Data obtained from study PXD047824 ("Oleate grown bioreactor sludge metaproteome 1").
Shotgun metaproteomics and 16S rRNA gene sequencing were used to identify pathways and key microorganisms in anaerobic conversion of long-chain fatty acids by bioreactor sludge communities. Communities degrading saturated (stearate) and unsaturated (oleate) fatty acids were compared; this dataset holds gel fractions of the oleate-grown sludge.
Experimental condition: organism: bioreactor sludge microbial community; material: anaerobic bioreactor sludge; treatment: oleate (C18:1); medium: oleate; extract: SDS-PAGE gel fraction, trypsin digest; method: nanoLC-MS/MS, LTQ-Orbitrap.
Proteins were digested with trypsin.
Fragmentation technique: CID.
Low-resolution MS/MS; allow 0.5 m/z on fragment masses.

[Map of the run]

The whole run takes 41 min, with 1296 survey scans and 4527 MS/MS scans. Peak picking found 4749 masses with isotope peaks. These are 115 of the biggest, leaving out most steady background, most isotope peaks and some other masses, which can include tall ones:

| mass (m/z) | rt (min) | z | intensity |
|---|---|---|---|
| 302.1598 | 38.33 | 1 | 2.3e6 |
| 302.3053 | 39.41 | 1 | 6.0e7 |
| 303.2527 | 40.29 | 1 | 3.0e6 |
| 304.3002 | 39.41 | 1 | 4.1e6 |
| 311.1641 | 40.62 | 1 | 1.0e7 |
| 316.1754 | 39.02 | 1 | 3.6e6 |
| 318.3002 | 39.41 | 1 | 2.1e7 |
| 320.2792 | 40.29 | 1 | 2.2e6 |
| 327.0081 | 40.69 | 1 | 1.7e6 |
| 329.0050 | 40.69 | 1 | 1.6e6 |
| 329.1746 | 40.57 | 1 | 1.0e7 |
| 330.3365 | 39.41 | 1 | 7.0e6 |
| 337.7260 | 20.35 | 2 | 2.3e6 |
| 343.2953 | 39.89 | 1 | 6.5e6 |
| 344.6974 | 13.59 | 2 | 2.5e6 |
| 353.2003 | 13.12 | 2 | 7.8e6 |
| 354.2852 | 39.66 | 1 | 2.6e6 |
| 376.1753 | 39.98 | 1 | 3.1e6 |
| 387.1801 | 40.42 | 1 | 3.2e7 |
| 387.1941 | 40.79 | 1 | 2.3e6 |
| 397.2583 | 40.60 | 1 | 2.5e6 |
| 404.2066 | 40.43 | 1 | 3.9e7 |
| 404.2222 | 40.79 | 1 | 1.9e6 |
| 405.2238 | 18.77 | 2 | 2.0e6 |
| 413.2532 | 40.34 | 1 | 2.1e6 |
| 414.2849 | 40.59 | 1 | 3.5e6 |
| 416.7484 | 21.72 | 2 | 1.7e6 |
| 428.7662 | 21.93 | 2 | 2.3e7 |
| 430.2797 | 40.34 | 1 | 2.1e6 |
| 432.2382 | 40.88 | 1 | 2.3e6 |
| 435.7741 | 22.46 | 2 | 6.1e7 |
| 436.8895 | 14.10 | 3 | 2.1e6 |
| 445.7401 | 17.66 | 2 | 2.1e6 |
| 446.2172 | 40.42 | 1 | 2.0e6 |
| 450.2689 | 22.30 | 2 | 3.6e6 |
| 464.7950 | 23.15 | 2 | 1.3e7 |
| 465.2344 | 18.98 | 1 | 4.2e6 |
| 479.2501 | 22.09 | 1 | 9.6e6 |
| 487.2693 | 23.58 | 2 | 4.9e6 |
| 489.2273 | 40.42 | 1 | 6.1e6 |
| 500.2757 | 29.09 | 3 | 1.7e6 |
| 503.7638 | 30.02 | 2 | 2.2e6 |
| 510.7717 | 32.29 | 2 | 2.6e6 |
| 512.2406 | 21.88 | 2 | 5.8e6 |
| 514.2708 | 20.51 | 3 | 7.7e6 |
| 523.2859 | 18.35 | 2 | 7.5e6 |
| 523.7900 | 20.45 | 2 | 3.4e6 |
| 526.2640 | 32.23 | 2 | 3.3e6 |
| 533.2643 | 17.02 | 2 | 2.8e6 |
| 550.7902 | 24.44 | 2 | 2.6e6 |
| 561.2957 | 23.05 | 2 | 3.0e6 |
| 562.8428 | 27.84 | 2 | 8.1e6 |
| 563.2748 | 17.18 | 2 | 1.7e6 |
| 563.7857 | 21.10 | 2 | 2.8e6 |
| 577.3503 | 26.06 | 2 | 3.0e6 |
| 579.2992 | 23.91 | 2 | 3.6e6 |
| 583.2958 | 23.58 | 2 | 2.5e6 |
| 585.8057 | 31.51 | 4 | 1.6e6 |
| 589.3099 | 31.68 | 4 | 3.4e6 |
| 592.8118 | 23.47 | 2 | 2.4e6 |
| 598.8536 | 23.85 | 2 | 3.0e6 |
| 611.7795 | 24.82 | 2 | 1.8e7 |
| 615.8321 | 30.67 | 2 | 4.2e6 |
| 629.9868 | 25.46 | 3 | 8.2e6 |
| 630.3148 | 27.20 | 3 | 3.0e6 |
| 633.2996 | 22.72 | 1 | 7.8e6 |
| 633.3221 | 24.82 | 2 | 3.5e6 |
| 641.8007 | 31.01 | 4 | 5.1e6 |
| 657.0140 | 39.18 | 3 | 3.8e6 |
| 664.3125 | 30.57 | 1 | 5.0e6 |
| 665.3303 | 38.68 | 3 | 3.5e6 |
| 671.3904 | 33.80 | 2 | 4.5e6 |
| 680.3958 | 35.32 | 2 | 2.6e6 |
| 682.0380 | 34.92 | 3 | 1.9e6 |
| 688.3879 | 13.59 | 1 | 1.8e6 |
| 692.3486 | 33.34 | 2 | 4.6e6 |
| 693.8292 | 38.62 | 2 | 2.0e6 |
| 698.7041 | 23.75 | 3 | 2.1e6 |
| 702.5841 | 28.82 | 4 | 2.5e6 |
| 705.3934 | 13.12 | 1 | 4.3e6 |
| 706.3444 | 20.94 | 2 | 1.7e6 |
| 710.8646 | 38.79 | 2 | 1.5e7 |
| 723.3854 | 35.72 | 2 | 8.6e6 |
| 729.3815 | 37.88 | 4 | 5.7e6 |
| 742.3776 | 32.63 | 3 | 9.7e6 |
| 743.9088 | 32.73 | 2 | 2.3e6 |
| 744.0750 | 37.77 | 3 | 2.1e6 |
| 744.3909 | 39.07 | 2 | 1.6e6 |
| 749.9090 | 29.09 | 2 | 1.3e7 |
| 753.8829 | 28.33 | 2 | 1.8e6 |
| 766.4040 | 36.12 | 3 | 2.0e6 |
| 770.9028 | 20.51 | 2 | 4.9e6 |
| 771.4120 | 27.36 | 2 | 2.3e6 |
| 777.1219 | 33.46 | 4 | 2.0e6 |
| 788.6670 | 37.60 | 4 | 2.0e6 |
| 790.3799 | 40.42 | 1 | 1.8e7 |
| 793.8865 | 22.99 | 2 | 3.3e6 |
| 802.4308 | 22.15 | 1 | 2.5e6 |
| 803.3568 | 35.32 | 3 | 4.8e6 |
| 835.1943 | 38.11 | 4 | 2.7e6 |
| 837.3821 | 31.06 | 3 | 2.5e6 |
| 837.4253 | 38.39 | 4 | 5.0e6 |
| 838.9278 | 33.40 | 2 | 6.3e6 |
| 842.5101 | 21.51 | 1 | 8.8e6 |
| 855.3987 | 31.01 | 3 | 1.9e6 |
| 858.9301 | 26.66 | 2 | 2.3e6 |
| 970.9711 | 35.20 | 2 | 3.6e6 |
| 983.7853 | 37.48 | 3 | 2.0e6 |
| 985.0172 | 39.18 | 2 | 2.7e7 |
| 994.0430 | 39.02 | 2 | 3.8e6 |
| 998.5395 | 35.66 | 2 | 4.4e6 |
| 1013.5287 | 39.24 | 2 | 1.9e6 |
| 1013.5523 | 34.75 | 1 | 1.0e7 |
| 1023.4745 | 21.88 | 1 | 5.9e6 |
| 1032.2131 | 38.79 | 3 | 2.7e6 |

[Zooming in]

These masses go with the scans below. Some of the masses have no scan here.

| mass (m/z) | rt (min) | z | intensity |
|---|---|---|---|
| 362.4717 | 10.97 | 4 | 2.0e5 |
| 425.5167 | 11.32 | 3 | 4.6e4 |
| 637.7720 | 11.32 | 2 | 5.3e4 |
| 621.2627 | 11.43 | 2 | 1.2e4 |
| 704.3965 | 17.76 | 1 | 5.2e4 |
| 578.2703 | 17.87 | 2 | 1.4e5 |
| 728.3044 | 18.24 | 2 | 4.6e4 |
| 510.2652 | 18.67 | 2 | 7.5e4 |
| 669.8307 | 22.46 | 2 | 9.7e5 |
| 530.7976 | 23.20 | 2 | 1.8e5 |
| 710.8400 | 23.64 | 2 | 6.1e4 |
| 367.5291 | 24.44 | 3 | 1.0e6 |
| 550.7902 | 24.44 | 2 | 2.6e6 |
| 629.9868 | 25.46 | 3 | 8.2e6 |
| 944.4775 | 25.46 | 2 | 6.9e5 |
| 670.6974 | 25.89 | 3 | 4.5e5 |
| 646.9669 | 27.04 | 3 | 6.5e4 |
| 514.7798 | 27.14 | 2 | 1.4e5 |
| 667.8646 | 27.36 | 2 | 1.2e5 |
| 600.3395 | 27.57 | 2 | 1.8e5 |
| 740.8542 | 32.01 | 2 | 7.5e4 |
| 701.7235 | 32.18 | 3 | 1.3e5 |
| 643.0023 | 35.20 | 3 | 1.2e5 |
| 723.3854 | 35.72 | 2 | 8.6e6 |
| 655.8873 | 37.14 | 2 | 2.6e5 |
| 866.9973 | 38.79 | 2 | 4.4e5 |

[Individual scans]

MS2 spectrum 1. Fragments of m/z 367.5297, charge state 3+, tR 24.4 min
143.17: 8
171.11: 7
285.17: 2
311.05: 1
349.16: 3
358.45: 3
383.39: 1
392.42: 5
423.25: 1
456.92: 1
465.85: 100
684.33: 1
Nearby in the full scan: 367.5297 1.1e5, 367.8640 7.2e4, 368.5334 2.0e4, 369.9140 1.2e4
Proposed peptide: GLFVDGIDHK
Confidence: fairly high, 90%
Labelled peaks: 465.85 = y8 2+, 143.17 = a2, 171.11 = b2, 392.42 = y7 2+

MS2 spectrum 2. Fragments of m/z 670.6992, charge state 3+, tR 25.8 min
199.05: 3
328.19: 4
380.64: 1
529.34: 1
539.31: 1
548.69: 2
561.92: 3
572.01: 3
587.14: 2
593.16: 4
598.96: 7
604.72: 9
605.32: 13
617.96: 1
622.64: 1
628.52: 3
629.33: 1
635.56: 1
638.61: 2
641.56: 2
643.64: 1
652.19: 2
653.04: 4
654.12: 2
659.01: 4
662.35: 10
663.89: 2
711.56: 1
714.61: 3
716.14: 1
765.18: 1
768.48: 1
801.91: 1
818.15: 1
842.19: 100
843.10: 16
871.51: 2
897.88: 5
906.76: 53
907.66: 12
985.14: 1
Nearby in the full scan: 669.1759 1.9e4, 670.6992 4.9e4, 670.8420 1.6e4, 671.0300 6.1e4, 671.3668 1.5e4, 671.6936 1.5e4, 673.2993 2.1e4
Proposed peptide: VVEPGTTAIQVPGKEDIEK
Confidence: fairly high, 90%
Labelled peaks: 842.19 = y16 2+, 906.76 = y17 2+, 604.72 = y17 3+, 328.19 = b3, 714.61 = y13 2+, 561.92 = y16 3+, 199.05 = b2, 628.52 = y11 2+, 572.01 = y10 2+

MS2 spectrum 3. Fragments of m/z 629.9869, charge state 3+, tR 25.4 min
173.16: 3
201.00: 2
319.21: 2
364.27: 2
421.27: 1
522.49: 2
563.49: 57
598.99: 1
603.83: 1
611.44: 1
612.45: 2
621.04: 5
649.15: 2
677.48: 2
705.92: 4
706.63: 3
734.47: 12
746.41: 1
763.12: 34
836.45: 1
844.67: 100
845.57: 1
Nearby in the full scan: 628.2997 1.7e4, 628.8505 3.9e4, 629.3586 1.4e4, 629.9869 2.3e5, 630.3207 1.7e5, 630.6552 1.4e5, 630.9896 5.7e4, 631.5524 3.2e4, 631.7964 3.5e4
Proposed peptide: SIYGGGGPGVFNGNHVVTR
Confidence: high, 99%
Labelled peaks: 844.67 = y17 2+, 563.49 = y17 3+, 763.12 = y16 2+, 734.47 = y15 2+, 705.92 = y14 2+, 173.16 = a2, 677.48 = y13 2+, 649.15 = y12 2+, 364.27 = b3, 611.44 = y5, 421.27 = b4, 746.41 = b9

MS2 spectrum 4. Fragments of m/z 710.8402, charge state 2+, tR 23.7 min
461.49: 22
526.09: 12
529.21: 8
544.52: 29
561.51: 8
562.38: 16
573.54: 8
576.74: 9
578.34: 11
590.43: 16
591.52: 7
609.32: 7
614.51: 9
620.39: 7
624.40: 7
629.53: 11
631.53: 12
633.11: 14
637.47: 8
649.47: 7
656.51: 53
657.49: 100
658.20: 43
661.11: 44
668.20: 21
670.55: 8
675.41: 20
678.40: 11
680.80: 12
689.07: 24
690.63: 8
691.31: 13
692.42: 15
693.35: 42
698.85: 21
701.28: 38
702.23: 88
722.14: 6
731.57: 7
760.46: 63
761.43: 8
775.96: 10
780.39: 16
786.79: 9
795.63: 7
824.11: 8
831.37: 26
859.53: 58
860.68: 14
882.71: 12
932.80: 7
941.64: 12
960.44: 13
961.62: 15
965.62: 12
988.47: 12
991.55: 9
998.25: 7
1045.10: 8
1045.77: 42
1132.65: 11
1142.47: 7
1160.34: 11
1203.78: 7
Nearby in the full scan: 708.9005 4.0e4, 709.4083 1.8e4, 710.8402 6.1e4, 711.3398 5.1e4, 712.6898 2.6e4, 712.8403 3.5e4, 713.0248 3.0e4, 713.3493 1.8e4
Proposed peptide: C[+57.0215]GASGEVGLESLNK
Confidence: high, 99%
Labelled peaks: 702.23 = parent-H2O 2+, 760.46 = y7, 859.53 = y8, 661.11 = b7, 1045.77 = y10, 831.37 = b9, 461.49 = y4, 562.38 = b6, 590.43 = y5, 860.68 = y8 isotope, 960.44 = b10, 988.47 = y9, 1132.65 = y11, 761.43 = y7 isotope, 591.52 = y5 isotope, 1142.47 = b12-H2O, 1203.78 = y12

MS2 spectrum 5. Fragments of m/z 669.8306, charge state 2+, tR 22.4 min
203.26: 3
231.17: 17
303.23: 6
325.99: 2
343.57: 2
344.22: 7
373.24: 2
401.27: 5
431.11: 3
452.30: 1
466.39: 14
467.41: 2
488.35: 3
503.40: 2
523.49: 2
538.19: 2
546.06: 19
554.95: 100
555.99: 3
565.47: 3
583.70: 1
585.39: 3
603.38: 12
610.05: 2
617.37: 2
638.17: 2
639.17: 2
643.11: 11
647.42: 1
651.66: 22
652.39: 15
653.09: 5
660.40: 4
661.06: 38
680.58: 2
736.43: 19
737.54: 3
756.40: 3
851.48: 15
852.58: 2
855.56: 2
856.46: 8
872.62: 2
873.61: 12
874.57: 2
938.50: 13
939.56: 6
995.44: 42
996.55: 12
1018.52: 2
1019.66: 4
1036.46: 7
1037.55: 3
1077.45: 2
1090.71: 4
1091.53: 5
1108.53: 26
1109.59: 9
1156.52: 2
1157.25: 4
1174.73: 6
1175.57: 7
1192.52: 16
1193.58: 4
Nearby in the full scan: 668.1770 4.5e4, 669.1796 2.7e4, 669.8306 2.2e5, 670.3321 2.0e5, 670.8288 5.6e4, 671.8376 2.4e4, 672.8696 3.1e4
Proposed peptide: TELGSDGNVYGVK
Confidence: high, 99%
Labelled peaks: 554.95 = y11 2+, 995.44 = y10, 661.06 = parent-H2O 2+, 1108.53 = y11, 546.06 = y11-H2O 2+, 736.43 = y7, 231.17 = b2, 1192.52 = b12, 851.48 = y8, 466.39 = y4, 938.50 = y9, 996.55 = y10 isotope, 603.38 = b6, 873.61 = b9, 1109.59 = y11 isotope, 856.46 = b9-NH3, 1175.57 = b12-NH3, 344.22 = b3, 1036.46 = b10, 939.56 = y9 isotope, 303.23 = y3, 401.27 = b4, 1091.53 = y11-NH3, 1193.58 = b12 isotope, 660.40 = b7, 1090.71 = y11-H2O, 203.26 = a2, 737.54 = y7 isotope, 488.35 = b5, 565.47 = y5, 756.40 = b8-H2O, 585.39 = b6-H2O, 1037.55 = b10 isotope, 874.57 = b9 isotope, 855.56 = b9-H2O, 467.41 = y4 isotope, 1018.52 = b10-H2O, 852.58 = y8 isotope

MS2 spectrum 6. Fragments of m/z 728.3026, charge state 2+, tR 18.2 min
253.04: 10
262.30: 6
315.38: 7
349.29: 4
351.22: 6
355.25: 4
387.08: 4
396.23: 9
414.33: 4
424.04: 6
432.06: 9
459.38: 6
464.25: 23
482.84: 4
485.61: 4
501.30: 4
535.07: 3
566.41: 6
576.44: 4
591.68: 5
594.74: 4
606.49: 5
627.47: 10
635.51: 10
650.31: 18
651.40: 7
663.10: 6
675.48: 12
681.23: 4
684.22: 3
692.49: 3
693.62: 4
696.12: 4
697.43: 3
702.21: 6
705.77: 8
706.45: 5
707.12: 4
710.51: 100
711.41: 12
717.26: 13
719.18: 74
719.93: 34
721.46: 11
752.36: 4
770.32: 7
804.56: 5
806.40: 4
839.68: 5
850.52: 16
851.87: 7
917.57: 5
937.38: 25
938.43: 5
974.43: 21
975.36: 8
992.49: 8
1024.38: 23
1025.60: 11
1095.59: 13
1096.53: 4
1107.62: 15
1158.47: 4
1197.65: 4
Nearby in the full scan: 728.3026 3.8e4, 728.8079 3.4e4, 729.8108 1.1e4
Proposed peptide: SDGTASSEAWDSSR
Confidence: high, 99%
Labelled peaks: 719.18 = parent-H2O 2+, 937.38 = y8, 464.25 = y4, 1024.38 = y9, 974.43 = b10-H2O, 650.31 = y5, 850.52 = y7, 1107.62 = b11, 717.26 = b8-H2O, 1095.59 = y10, 721.46 = y6, 627.47 = y12 2+, 432.06 = b5, 992.49 = b10, 975.36 = b10-H2O isotope, 651.40 = y5 isotope, 262.30 = y2, 606.49 = b7, 938.43 = y8 isotope, 414.33 = b5-H2O, 806.40 = b9, 501.30 = b6-H2O, 349.29 = y3, 1096.53 = y10 isotope

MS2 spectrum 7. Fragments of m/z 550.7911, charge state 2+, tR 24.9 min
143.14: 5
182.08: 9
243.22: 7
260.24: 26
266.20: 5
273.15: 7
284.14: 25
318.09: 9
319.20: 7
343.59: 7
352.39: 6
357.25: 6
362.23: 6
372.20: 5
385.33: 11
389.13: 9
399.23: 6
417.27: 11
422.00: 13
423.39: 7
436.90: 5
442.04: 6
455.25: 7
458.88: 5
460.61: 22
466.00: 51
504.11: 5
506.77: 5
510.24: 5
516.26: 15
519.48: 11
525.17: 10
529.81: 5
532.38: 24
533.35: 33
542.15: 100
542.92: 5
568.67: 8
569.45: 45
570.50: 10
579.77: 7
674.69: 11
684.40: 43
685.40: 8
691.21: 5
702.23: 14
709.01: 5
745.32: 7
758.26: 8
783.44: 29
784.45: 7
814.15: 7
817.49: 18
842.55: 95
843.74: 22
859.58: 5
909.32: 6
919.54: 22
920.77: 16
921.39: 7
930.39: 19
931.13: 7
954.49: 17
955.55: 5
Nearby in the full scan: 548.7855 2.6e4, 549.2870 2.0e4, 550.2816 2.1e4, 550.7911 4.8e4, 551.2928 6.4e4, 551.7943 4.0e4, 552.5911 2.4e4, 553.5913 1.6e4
Proposed peptide: GLFVDGIDHK
Confidence: high, 99%
Labelled peaks: 542.15 = parent-H2O 2+, 466.00 = y8 2+, 569.45 = y5, 684.40 = y6, 783.44 = y7, 284.14 = y2, 532.38 = b5, 930.39 = y8, 817.49 = b8, 954.49 = b9, 702.23 = b7, 417.27 = b4, 570.50 = y5 isotope, 318.09 = b3, 389.13 = a4, 685.40 = y6 isotope, 784.45 = y7 isotope, 266.20 = y2-H2O, 955.55 = b9 isotope, 143.14 = a2

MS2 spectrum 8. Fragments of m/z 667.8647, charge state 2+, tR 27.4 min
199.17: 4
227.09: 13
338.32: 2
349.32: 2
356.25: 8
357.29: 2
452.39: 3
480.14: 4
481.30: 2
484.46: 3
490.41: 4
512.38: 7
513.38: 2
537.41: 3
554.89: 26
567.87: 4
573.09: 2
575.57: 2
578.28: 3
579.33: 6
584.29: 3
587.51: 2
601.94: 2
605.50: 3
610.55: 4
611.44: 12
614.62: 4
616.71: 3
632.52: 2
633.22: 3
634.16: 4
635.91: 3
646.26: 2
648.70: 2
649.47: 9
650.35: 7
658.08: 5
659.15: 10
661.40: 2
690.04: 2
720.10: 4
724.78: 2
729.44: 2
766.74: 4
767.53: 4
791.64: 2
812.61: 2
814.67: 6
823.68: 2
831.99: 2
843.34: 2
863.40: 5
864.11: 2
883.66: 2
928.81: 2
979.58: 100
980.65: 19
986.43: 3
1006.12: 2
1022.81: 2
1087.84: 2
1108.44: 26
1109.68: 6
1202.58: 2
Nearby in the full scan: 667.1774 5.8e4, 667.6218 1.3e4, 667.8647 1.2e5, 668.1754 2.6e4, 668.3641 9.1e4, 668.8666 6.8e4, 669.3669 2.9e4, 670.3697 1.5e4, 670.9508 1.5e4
Proposed peptide: LLEPDGVVYTTK
Confidence: high, 99%
Labelled peaks: 979.58 = y9, 554.89 = y10 2+, 1108.44 = y10, 980.65 = y9 isotope, 227.09 = b2, 611.44 = y5, 659.15 = parent-H2O 2+, 356.25 = b3, 512.38 = y4, 767.53 = y7, 199.17 = a2, 490.41 = y9 2+, 986.43 = b9, 349.32 = y3, 513.38 = y4 isotope, 357.29 = b3 isotope

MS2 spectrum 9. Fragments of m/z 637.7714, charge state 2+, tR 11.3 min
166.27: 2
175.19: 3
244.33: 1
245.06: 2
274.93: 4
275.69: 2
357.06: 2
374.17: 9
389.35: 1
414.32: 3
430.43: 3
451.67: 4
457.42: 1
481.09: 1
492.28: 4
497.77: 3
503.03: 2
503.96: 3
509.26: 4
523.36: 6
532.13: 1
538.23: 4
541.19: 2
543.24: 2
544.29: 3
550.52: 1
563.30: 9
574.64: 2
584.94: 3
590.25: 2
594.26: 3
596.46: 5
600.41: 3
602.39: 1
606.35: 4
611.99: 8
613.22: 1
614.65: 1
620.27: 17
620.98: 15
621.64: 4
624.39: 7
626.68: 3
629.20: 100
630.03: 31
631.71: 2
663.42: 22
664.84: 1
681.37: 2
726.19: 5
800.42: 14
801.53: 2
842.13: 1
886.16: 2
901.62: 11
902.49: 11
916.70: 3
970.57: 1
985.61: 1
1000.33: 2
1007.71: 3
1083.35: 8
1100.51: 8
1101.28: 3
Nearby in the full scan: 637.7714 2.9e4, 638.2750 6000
Proposed peptide: C[+57.0215]NVTHNC[+57.0215]VDR
Confidence: high, 99%
Labelled peaks: 629.20 = parent-H2O 2+, 663.42 = y5, 800.42 = y6, 901.62 = y7, 374.17 = b3, 1100.51 = b9, 1083.35 = b9-NH3, 726.19 = b6, 274.93 = b2, 594.26 = b5-H2O, 175.19 = y1, 801.53 = y6 isotope

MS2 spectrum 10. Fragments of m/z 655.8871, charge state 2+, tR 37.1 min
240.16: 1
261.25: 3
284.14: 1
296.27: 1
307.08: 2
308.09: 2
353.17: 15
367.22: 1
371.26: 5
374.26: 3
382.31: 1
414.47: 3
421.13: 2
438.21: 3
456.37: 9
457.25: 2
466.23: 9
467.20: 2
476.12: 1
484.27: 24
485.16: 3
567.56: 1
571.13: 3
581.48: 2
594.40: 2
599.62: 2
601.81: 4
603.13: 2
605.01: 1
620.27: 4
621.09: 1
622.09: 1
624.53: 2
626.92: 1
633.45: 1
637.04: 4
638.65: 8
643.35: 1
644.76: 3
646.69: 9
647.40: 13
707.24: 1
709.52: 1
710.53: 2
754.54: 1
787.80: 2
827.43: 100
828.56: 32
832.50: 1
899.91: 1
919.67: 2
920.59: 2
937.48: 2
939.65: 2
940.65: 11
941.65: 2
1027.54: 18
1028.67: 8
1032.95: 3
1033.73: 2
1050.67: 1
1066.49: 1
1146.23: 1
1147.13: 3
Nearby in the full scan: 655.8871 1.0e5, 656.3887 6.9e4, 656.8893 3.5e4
Proposed peptide: IGISLPENLLNK
Confidence: high, 99%
Labelled peaks: 827.43 = y7, 828.56 = y7 isotope, 484.27 = b5, 1027.54 = y9, 353.17 = b4-H2O, 940.65 = y8, 466.23 = b5-H2O, 456.37 = a5, 646.69 = parent-H2O 2+, 1028.67 = y9 isotope, 371.26 = b4, 414.47 = y7 2+, 374.26 = y3, 485.16 = b5 isotope, 261.25 = y2, 571.13 = y10 2+, 920.59 = b9-NH3, 937.48 = b9, 467.20 = b5-H2O isotope, 941.65 = y8 isotope

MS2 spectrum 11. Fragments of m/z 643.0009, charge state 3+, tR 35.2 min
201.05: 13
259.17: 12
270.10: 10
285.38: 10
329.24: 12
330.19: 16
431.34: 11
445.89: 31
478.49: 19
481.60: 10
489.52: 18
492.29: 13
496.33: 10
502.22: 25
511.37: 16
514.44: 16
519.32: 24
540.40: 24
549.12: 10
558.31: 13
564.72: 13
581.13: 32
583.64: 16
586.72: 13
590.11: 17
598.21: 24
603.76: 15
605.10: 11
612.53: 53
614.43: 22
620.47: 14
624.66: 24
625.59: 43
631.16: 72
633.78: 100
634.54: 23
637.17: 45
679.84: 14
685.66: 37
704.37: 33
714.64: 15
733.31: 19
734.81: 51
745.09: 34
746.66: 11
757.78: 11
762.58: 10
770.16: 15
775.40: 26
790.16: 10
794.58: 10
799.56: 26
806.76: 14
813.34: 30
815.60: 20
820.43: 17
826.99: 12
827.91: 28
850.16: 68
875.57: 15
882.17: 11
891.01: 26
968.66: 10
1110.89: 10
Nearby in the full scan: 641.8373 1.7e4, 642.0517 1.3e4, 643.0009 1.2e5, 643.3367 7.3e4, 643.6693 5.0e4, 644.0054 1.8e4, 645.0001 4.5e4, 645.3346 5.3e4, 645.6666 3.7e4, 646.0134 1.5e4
Proposed peptide: DLTEVRPLIDAGQGWEK
Confidence: high, 99%
Labelled peaks: 850.16 = y15 2+, 612.53 = b11 2+, 734.81 = y13 2+, 637.17 = parent-H2O 3+, 685.66 = y12 2+, 704.37 = y6, 445.89 = y8 2+, 775.40 = y7, 799.56 = y14 2+, 891.01 = b16 2+, 502.22 = y9 2+ or y4-NH3, 519.32 = y4, 733.31 = b14 2+, 330.19 = b3, 558.31 = b5, 259.17 = y2-NH3, 882.17 = b16-H2O 2+

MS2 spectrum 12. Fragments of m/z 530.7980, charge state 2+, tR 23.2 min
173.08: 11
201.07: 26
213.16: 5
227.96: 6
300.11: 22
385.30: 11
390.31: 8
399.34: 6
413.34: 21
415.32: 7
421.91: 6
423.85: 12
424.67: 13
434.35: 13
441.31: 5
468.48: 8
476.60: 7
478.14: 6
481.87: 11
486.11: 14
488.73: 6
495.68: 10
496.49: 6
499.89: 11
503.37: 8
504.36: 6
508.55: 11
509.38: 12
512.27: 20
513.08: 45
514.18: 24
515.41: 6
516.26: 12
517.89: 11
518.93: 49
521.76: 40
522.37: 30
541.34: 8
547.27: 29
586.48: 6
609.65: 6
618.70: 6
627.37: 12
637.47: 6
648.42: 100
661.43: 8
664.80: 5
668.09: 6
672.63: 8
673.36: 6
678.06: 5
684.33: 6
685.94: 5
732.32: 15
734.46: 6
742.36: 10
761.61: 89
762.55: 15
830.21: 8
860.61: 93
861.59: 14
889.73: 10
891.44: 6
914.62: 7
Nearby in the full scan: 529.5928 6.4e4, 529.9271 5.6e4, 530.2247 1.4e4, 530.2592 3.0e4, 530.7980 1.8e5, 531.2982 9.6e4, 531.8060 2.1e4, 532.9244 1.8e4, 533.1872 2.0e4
Proposed peptide: AEVITIDATK
Confidence: high, 99%
Labelled peaks: 648.42 = y6, 860.61 = y8, 761.61 = y7, 521.76 = parent-H2O 2+, 547.27 = y5, 201.07 = b2, 300.11 = b3, 413.34 = b4, 762.55 = y7 isotope, 861.59 = y8 isotope, 434.35 = y4, 627.37 = b6, 173.08 = a2, 385.30 = a4, 742.36 = b7, 914.62 = b9

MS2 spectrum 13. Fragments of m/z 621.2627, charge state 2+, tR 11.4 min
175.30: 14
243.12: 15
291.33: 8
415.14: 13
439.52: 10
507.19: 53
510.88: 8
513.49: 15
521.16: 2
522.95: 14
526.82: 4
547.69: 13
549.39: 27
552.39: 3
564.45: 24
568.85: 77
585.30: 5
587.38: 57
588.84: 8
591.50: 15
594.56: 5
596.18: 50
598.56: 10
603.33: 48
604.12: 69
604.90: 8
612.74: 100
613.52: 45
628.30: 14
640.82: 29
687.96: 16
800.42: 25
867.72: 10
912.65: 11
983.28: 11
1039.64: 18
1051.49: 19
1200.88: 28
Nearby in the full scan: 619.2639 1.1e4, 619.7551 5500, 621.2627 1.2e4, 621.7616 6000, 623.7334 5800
Proposed peptide: no peptide assigned

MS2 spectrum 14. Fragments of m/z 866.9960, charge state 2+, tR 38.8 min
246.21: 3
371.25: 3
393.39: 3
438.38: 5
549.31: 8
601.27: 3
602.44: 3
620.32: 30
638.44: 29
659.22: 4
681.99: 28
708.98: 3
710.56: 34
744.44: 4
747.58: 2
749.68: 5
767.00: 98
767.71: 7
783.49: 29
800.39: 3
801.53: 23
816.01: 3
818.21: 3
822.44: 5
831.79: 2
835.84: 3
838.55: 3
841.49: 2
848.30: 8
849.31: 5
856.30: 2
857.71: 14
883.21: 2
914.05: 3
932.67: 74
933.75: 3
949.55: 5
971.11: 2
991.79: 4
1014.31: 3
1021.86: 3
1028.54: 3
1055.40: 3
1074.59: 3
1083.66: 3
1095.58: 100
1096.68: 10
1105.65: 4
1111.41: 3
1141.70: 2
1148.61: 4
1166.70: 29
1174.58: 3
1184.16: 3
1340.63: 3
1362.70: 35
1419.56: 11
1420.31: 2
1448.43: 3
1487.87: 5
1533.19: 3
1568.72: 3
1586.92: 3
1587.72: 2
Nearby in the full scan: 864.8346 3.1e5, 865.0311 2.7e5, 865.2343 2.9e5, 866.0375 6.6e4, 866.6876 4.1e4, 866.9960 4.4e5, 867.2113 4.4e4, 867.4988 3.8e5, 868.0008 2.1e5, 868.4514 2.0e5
Proposed peptide: TVLGPVAYPETVLFVK
Confidence: high, 99%
Labelled peaks: 1095.58 = y9, 767.00 = y14 2+, 932.67 = y8, 1362.70 = y12, 710.56 = y13 2+, 620.32 = b7-H2O, 1166.70 = y10, 638.44 = b7, 783.49 = b8-H2O, 681.99 = y12 2+, 801.53 = b8, 857.71 = parent-H2O 2+, 1419.56 = y13, 1096.68 = y9 isotope, 549.31 = b6-H2O, 1487.87 = b14, 1148.61 = y10-H2O, 933.75 = y8 isotope, 246.21 = y2, 393.39 = y3, 1586.92 = b15, 1340.63 = b13, 371.25 = b4

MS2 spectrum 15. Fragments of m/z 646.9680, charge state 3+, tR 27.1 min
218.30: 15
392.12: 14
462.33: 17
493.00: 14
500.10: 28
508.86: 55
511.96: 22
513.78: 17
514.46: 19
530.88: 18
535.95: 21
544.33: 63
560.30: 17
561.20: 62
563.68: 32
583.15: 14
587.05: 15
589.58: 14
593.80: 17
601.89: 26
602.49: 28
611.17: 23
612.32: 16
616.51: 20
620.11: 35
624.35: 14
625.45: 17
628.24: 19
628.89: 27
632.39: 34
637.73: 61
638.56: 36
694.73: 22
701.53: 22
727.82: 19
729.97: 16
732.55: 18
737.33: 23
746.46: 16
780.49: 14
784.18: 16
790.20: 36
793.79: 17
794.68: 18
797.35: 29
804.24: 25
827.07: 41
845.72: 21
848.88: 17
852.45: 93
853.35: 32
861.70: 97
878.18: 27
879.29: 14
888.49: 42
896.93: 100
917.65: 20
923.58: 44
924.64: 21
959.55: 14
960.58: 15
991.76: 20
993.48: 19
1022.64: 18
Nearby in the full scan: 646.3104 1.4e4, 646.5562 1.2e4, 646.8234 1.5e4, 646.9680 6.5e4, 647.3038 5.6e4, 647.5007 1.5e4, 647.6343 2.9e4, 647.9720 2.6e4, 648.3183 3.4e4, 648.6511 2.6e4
Proposed peptide: NKPPFAFDVADNM[+15.9949]EEAK
Confidence: high, 99%
Labelled peaks: 896.93 = b16 2+, 861.70 = b15 2+, 852.45 = y7, 544.33 = b10 2+, 508.86 = b9 2+, 923.58 = y8, 853.35 = y7 isotope, 601.89 = b11 2+, 737.33 = y6, 511.96 = y9 2+, 924.64 = y8 isotope, 917.65 = b8, 732.55 = b13 2+, 1022.64 = y9, 462.33 = y8 2+, 848.88 = y15 2+, 218.30 = y2

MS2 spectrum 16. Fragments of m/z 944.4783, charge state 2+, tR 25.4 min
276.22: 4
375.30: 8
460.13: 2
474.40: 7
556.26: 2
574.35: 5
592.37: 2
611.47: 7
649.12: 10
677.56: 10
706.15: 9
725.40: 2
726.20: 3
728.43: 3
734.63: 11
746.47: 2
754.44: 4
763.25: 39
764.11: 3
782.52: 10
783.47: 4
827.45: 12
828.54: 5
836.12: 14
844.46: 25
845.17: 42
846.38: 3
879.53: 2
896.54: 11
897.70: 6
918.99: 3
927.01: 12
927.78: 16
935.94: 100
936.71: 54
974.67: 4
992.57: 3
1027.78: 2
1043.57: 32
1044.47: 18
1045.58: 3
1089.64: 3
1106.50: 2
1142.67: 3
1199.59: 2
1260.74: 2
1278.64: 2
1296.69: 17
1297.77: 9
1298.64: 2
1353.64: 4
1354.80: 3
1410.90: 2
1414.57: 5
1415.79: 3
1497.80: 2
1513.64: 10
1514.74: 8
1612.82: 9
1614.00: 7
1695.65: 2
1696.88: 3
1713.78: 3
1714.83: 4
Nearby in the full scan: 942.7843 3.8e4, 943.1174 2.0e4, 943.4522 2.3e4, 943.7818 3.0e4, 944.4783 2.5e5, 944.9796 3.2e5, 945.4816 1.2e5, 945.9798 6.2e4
The same neutral mass as scan 3, at another charge and at about the same time. Recurring here: that scan's b9, y5, y12 2+, y13 2+, y14 2+, y15 2+, y16 2+ and y17 2+.
Proposed peptide: SIYGGGGPGVFNGNHVVTR
Confidence: high, 99%
Labelled peaks: 935.94 = parent-H2O 2+, 763.25 = y16 2+, 1043.57 = y9, 844.46 = y17 2+, 1044.47 = y9 isotope, 1296.69 = y12, 827.45 = b10-H2O, 734.63 = y15 2+, 896.54 = y8, 677.56 = y13 2+, 782.52 = y7, 649.12 = y12 2+, 1513.64 = b16, 1297.77 = y12 isotope, 1612.82 = b17, 706.15 = y14 2+, 375.30 = y3, 1514.74 = b16 isotope, 474.40 = y4, 611.47 = y5, 1614.00 = b17 isotope, 897.70 = y8 isotope, 828.54 = b10-H2O isotope, 1414.57 = b15, 574.35 = b7-H2O, 1353.64 = y13, 276.22 = y2, 783.47 = y7 isotope, 974.67 = b11-H2O, 1714.83 = b18 isotope, 1713.78 = b18, 1354.80 = y13 isotope, 1696.88 = b18-NH3, 1089.64 = b12-NH3, 1142.67 = y10, 992.57 = b11, 728.43 = b9-H2O, 1106.50 = b12, 1260.74 = b14-NH3, 1278.64 = y12-H2O, 1410.90 = y14, 725.40 = y6, 879.53 = y8-NH3, 592.37 = b7, 1199.59 = y11, 746.47 = b9

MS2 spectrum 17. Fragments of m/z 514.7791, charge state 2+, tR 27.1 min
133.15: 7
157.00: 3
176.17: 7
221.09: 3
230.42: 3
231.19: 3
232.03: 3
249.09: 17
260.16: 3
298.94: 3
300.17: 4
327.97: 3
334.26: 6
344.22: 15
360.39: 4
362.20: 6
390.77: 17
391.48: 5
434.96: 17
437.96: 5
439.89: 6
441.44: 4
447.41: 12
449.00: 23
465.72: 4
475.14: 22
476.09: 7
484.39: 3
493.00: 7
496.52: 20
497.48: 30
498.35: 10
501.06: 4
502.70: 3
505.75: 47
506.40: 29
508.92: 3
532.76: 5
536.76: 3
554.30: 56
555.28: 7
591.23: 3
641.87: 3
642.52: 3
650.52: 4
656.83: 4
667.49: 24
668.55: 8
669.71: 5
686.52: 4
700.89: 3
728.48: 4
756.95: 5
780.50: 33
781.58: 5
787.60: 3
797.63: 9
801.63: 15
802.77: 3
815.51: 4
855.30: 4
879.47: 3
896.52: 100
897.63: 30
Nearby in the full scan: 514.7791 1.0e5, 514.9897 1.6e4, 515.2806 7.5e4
Proposed peptide: FTIIGHQVN
Confidence: high, 99%
Labelled peaks: 896.52 = b8, 554.30 = y5, 505.75 = parent-H2O 2+, 780.50 = y7, 497.48 = y4, 897.63 = b8 isotope, 667.49 = y6, 449.00 = b8 2+, 475.14 = b4, 249.09 = b2, 344.22 = b3-H2O, 447.41 = a4, 498.35 = y4 isotope, 797.63 = b7, 668.55 = y6 isotope, 133.15 = y1, 476.09 = b4 isotope, 555.28 = y5 isotope, 362.20 = b3, 781.58 = y7 isotope, 360.39 = y3, 232.03 = y2, 879.47 = b8-NH3, 231.19 = b2-H2O, 221.09 = a2

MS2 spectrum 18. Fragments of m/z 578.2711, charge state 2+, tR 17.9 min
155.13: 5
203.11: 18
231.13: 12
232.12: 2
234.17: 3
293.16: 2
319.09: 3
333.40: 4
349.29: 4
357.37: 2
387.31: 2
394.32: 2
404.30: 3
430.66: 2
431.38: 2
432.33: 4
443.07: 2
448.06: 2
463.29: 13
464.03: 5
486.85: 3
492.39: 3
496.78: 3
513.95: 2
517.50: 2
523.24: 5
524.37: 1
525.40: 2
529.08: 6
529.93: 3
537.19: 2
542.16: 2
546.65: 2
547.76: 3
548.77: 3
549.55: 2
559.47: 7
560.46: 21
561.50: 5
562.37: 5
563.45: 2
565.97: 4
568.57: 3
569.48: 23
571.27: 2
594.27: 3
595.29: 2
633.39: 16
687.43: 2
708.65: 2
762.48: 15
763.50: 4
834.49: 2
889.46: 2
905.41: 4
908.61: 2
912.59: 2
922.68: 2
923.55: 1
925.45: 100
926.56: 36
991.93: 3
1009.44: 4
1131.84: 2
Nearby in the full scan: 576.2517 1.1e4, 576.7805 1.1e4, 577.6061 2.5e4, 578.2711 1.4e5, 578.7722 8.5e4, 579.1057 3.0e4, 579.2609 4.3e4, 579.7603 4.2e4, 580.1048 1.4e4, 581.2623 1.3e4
Proposed peptide: VMYEANDVSK
Confidence: high, 99%
Labelled peaks: 925.45 = y8, 926.56 = y8 isotope, 569.48 = parent-H2O 2+, 203.11 = a2, 633.39 = y6, 762.48 = y7, 463.29 = y8 2+, 231.13 = b2, 523.24 = b4, 763.50 = y7 isotope, 333.40 = y3, 905.41 = b8-NH3, 1009.44 = b9, 234.17 = y2, 594.27 = b5, 394.32 = b3, 524.37 = b4 isotope

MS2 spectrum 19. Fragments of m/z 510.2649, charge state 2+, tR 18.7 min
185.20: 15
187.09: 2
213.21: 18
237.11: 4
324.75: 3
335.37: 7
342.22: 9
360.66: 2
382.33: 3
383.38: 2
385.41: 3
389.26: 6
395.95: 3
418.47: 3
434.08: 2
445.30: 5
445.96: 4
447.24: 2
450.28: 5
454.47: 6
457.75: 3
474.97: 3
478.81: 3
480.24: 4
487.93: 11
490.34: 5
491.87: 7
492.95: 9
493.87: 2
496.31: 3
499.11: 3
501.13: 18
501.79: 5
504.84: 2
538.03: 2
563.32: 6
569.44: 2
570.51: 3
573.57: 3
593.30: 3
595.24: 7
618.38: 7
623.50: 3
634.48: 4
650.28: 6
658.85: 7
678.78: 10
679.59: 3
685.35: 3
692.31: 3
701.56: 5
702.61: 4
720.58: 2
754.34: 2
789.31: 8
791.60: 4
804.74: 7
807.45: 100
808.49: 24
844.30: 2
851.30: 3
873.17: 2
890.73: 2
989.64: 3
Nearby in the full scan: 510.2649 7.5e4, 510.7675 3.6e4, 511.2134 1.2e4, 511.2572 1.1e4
Proposed peptide: LVEDIDSTK
Confidence: high, 99%
Labelled peaks: 807.45 = y7, 808.49 = y7 isotope, 501.13 = parent-H2O 2+, 213.21 = b2, 185.20 = a2, 342.22 = b3, 789.31 = y7-H2O, 335.37 = y3, 563.32 = y5, 450.28 = y4, 570.51 = b5, 685.35 = b6, 754.34 = b7-H2O

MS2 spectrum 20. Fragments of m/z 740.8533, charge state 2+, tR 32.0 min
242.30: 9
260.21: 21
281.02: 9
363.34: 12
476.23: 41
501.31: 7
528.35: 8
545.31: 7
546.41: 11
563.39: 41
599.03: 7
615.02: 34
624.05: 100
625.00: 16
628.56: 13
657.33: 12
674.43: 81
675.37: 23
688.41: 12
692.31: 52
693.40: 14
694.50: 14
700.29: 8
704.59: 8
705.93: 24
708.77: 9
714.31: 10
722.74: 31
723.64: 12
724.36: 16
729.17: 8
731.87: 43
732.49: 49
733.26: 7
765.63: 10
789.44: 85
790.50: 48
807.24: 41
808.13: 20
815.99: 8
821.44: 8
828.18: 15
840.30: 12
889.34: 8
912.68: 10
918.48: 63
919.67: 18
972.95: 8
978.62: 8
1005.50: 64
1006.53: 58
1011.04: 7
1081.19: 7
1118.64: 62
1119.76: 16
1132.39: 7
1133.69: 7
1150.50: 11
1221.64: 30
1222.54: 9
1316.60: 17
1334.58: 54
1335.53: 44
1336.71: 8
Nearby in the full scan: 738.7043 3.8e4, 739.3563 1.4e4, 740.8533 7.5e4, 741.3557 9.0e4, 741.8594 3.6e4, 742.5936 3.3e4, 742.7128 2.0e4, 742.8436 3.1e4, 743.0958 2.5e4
Proposed peptide: SFQLSEDPDMALK
Confidence: high, 99%
Labelled peaks: 624.05 = y11 2+, 789.44 = y7, 674.43 = y6, 1005.50 = y9, 918.48 = y8, 1118.64 = y10, 1334.58 = b12, 692.31 = b6, 790.50 = y7 isotope, 1335.53 = b12 isotope, 731.87 = parent-H2O 2+, 476.23 = b4, 563.39 = b5, 807.24 = b7, 1221.64 = b11, 260.21 = y2, 808.13 = b7 isotope, 919.67 = y8 isotope, 1316.60 = b12-H2O, 1119.76 = y10 isotope, 693.40 = b6 isotope, 363.34 = b3, 657.33 = y6-NH3, 688.41 = y12-H2O 2+, 1150.50 = b10, 546.41 = b5-NH3, 1222.54 = b11 isotope, 242.30 = y2-H2O, 1133.69 = b10-NH3, 1132.39 = b10-H2O, 545.31 = b5-H2O

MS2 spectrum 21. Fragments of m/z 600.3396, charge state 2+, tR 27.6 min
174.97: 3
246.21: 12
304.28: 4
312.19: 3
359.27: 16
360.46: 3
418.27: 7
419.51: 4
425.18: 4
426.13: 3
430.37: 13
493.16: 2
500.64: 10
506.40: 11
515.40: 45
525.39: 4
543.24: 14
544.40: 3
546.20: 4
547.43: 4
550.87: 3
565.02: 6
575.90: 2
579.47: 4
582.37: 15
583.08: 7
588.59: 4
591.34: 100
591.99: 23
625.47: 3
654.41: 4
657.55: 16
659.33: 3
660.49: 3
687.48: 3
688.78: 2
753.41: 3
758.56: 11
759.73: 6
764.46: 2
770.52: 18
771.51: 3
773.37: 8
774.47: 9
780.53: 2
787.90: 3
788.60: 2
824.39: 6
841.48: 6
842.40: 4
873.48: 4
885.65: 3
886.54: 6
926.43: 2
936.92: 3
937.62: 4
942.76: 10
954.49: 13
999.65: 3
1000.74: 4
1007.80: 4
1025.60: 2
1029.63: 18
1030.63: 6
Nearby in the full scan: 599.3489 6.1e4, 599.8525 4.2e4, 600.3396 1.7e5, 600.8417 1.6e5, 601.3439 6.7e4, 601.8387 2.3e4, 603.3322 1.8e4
Proposed peptide: VASGDLNLAIAR
Confidence: high, 99%
Labelled peaks: 591.34 = parent-H2O 2+, 515.40 = y10 2+, 1029.63 = y10, 770.52 = y7 or b8, 359.27 = y3, 657.55 = y6, 543.24 = b6 or y5, 430.37 = y4 or b5, 954.49 = b10, 246.21 = y2, 506.40 = y10-H2O 2+, 942.76 = y9, 824.39 = b9-NH3, 841.48 = b9, 1030.63 = y10 isotope, 937.62 = b10-NH3, 885.65 = y8, 360.46 = y3 isotope, 1025.60 = b11

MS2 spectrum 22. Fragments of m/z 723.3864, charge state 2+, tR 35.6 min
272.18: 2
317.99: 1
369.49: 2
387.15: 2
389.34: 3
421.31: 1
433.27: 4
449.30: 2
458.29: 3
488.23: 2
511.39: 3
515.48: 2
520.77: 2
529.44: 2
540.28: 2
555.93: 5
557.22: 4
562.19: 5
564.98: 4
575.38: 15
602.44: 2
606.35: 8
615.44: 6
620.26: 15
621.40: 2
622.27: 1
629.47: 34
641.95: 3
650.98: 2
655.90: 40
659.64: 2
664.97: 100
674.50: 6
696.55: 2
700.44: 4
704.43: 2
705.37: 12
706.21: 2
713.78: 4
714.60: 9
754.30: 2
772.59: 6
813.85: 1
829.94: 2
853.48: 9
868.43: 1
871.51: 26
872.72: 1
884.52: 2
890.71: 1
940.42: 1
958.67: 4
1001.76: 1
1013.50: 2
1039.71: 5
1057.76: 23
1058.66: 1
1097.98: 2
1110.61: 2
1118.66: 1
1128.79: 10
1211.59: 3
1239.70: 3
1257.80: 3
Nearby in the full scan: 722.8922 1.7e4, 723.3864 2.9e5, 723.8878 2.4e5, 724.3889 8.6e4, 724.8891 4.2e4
Proposed peptide: EFREPIVSVAEAV
Confidence: high, 99%
Labelled peaks: 664.97 = b12 2+, 655.90 = b12-H2O 2+, 629.47 = b11 2+, 871.51 = b7, 1057.76 = b9, 575.38 = y6, 1128.79 = b10, 853.48 = b7-H2O, 714.60 = parent-H2O 2+, 772.59 = b6, 674.50 = y7, 1039.71 = b9-H2O, 562.19 = b4, 433.27 = b3, 958.67 = b8, 1239.70 = b11-H2O, 389.34 = y4, 1257.80 = b11, 884.52 = y9, 1058.66 = b9 isotope

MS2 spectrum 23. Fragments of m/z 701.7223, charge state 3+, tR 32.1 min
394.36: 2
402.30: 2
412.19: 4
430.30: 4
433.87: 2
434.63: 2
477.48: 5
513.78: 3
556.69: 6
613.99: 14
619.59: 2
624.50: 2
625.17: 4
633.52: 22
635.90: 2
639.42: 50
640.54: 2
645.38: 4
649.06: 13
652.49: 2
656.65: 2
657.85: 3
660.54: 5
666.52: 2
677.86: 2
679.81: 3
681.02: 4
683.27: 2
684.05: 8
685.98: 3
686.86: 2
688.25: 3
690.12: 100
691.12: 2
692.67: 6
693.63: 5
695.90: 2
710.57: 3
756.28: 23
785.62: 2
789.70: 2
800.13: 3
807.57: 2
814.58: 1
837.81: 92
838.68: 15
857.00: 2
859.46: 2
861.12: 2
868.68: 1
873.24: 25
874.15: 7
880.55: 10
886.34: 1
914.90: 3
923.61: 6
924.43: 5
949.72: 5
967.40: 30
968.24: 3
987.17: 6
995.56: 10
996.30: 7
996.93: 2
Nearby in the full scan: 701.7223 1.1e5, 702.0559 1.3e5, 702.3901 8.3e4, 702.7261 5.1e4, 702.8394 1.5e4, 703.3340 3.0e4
Proposed peptide: IGSTAYDVANSASRPVLILR
Confidence: high, 99%
Labelled peaks: 837.81 = y15 2+, 967.40 = y18 2+, 873.24 = y16 2+, 756.28 = y14 2+, 649.06 = y12 2+, 995.56 = y19 2+, 923.61 = y17 2+, 430.30 = b5, 412.19 = b5-H2O, 710.57 = y6

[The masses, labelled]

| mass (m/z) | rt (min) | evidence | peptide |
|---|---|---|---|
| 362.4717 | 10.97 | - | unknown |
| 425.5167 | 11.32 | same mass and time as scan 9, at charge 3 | C[+57.0215]NVTHNC[+57.0215]VDR |
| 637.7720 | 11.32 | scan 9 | C[+57.0215]NVTHNC[+57.0215]VDR |
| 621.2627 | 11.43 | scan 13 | unknown |
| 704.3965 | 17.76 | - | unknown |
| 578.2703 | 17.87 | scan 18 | VMYEANDVSK |
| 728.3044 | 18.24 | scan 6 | SDGTASSEAWDSSR |
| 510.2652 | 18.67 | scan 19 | LVEDIDSTK |
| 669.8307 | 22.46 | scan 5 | TELGSDGNVYGVK |
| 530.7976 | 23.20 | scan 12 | AEVITIDATK |
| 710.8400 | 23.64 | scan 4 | C[+57.0215]GASGEVGLESLNK |
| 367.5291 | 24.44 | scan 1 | GLFVDGIDHK |
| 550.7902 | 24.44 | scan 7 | GLFVDGIDHK |
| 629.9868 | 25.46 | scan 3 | SIYGGGGPGVFNGNHVVTR |
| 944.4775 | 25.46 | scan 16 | SIYGGGGPGVFNGNHVVTR |
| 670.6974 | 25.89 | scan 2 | VVEPGTTAIQVPGKEDIEK |
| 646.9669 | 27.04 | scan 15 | NKPPFAFDVADNM[+15.9949]EEAK |
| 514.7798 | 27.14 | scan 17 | FTIIGHQVN |
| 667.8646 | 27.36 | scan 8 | LLEPDGVVYTTK |
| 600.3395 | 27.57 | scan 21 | VASGDLNLAIAR |
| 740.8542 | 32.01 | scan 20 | SFQLSEDPDMALK |
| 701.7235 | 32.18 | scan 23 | IGSTAYDVANSASRPVLILR |
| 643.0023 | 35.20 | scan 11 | DLTEVRPLIDAGQGWEK |
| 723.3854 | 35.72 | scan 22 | EFREPIVSVAEAV |
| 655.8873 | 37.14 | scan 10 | IGISLPENLLNK |
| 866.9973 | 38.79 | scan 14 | TVLGPVAYPETVLFVK |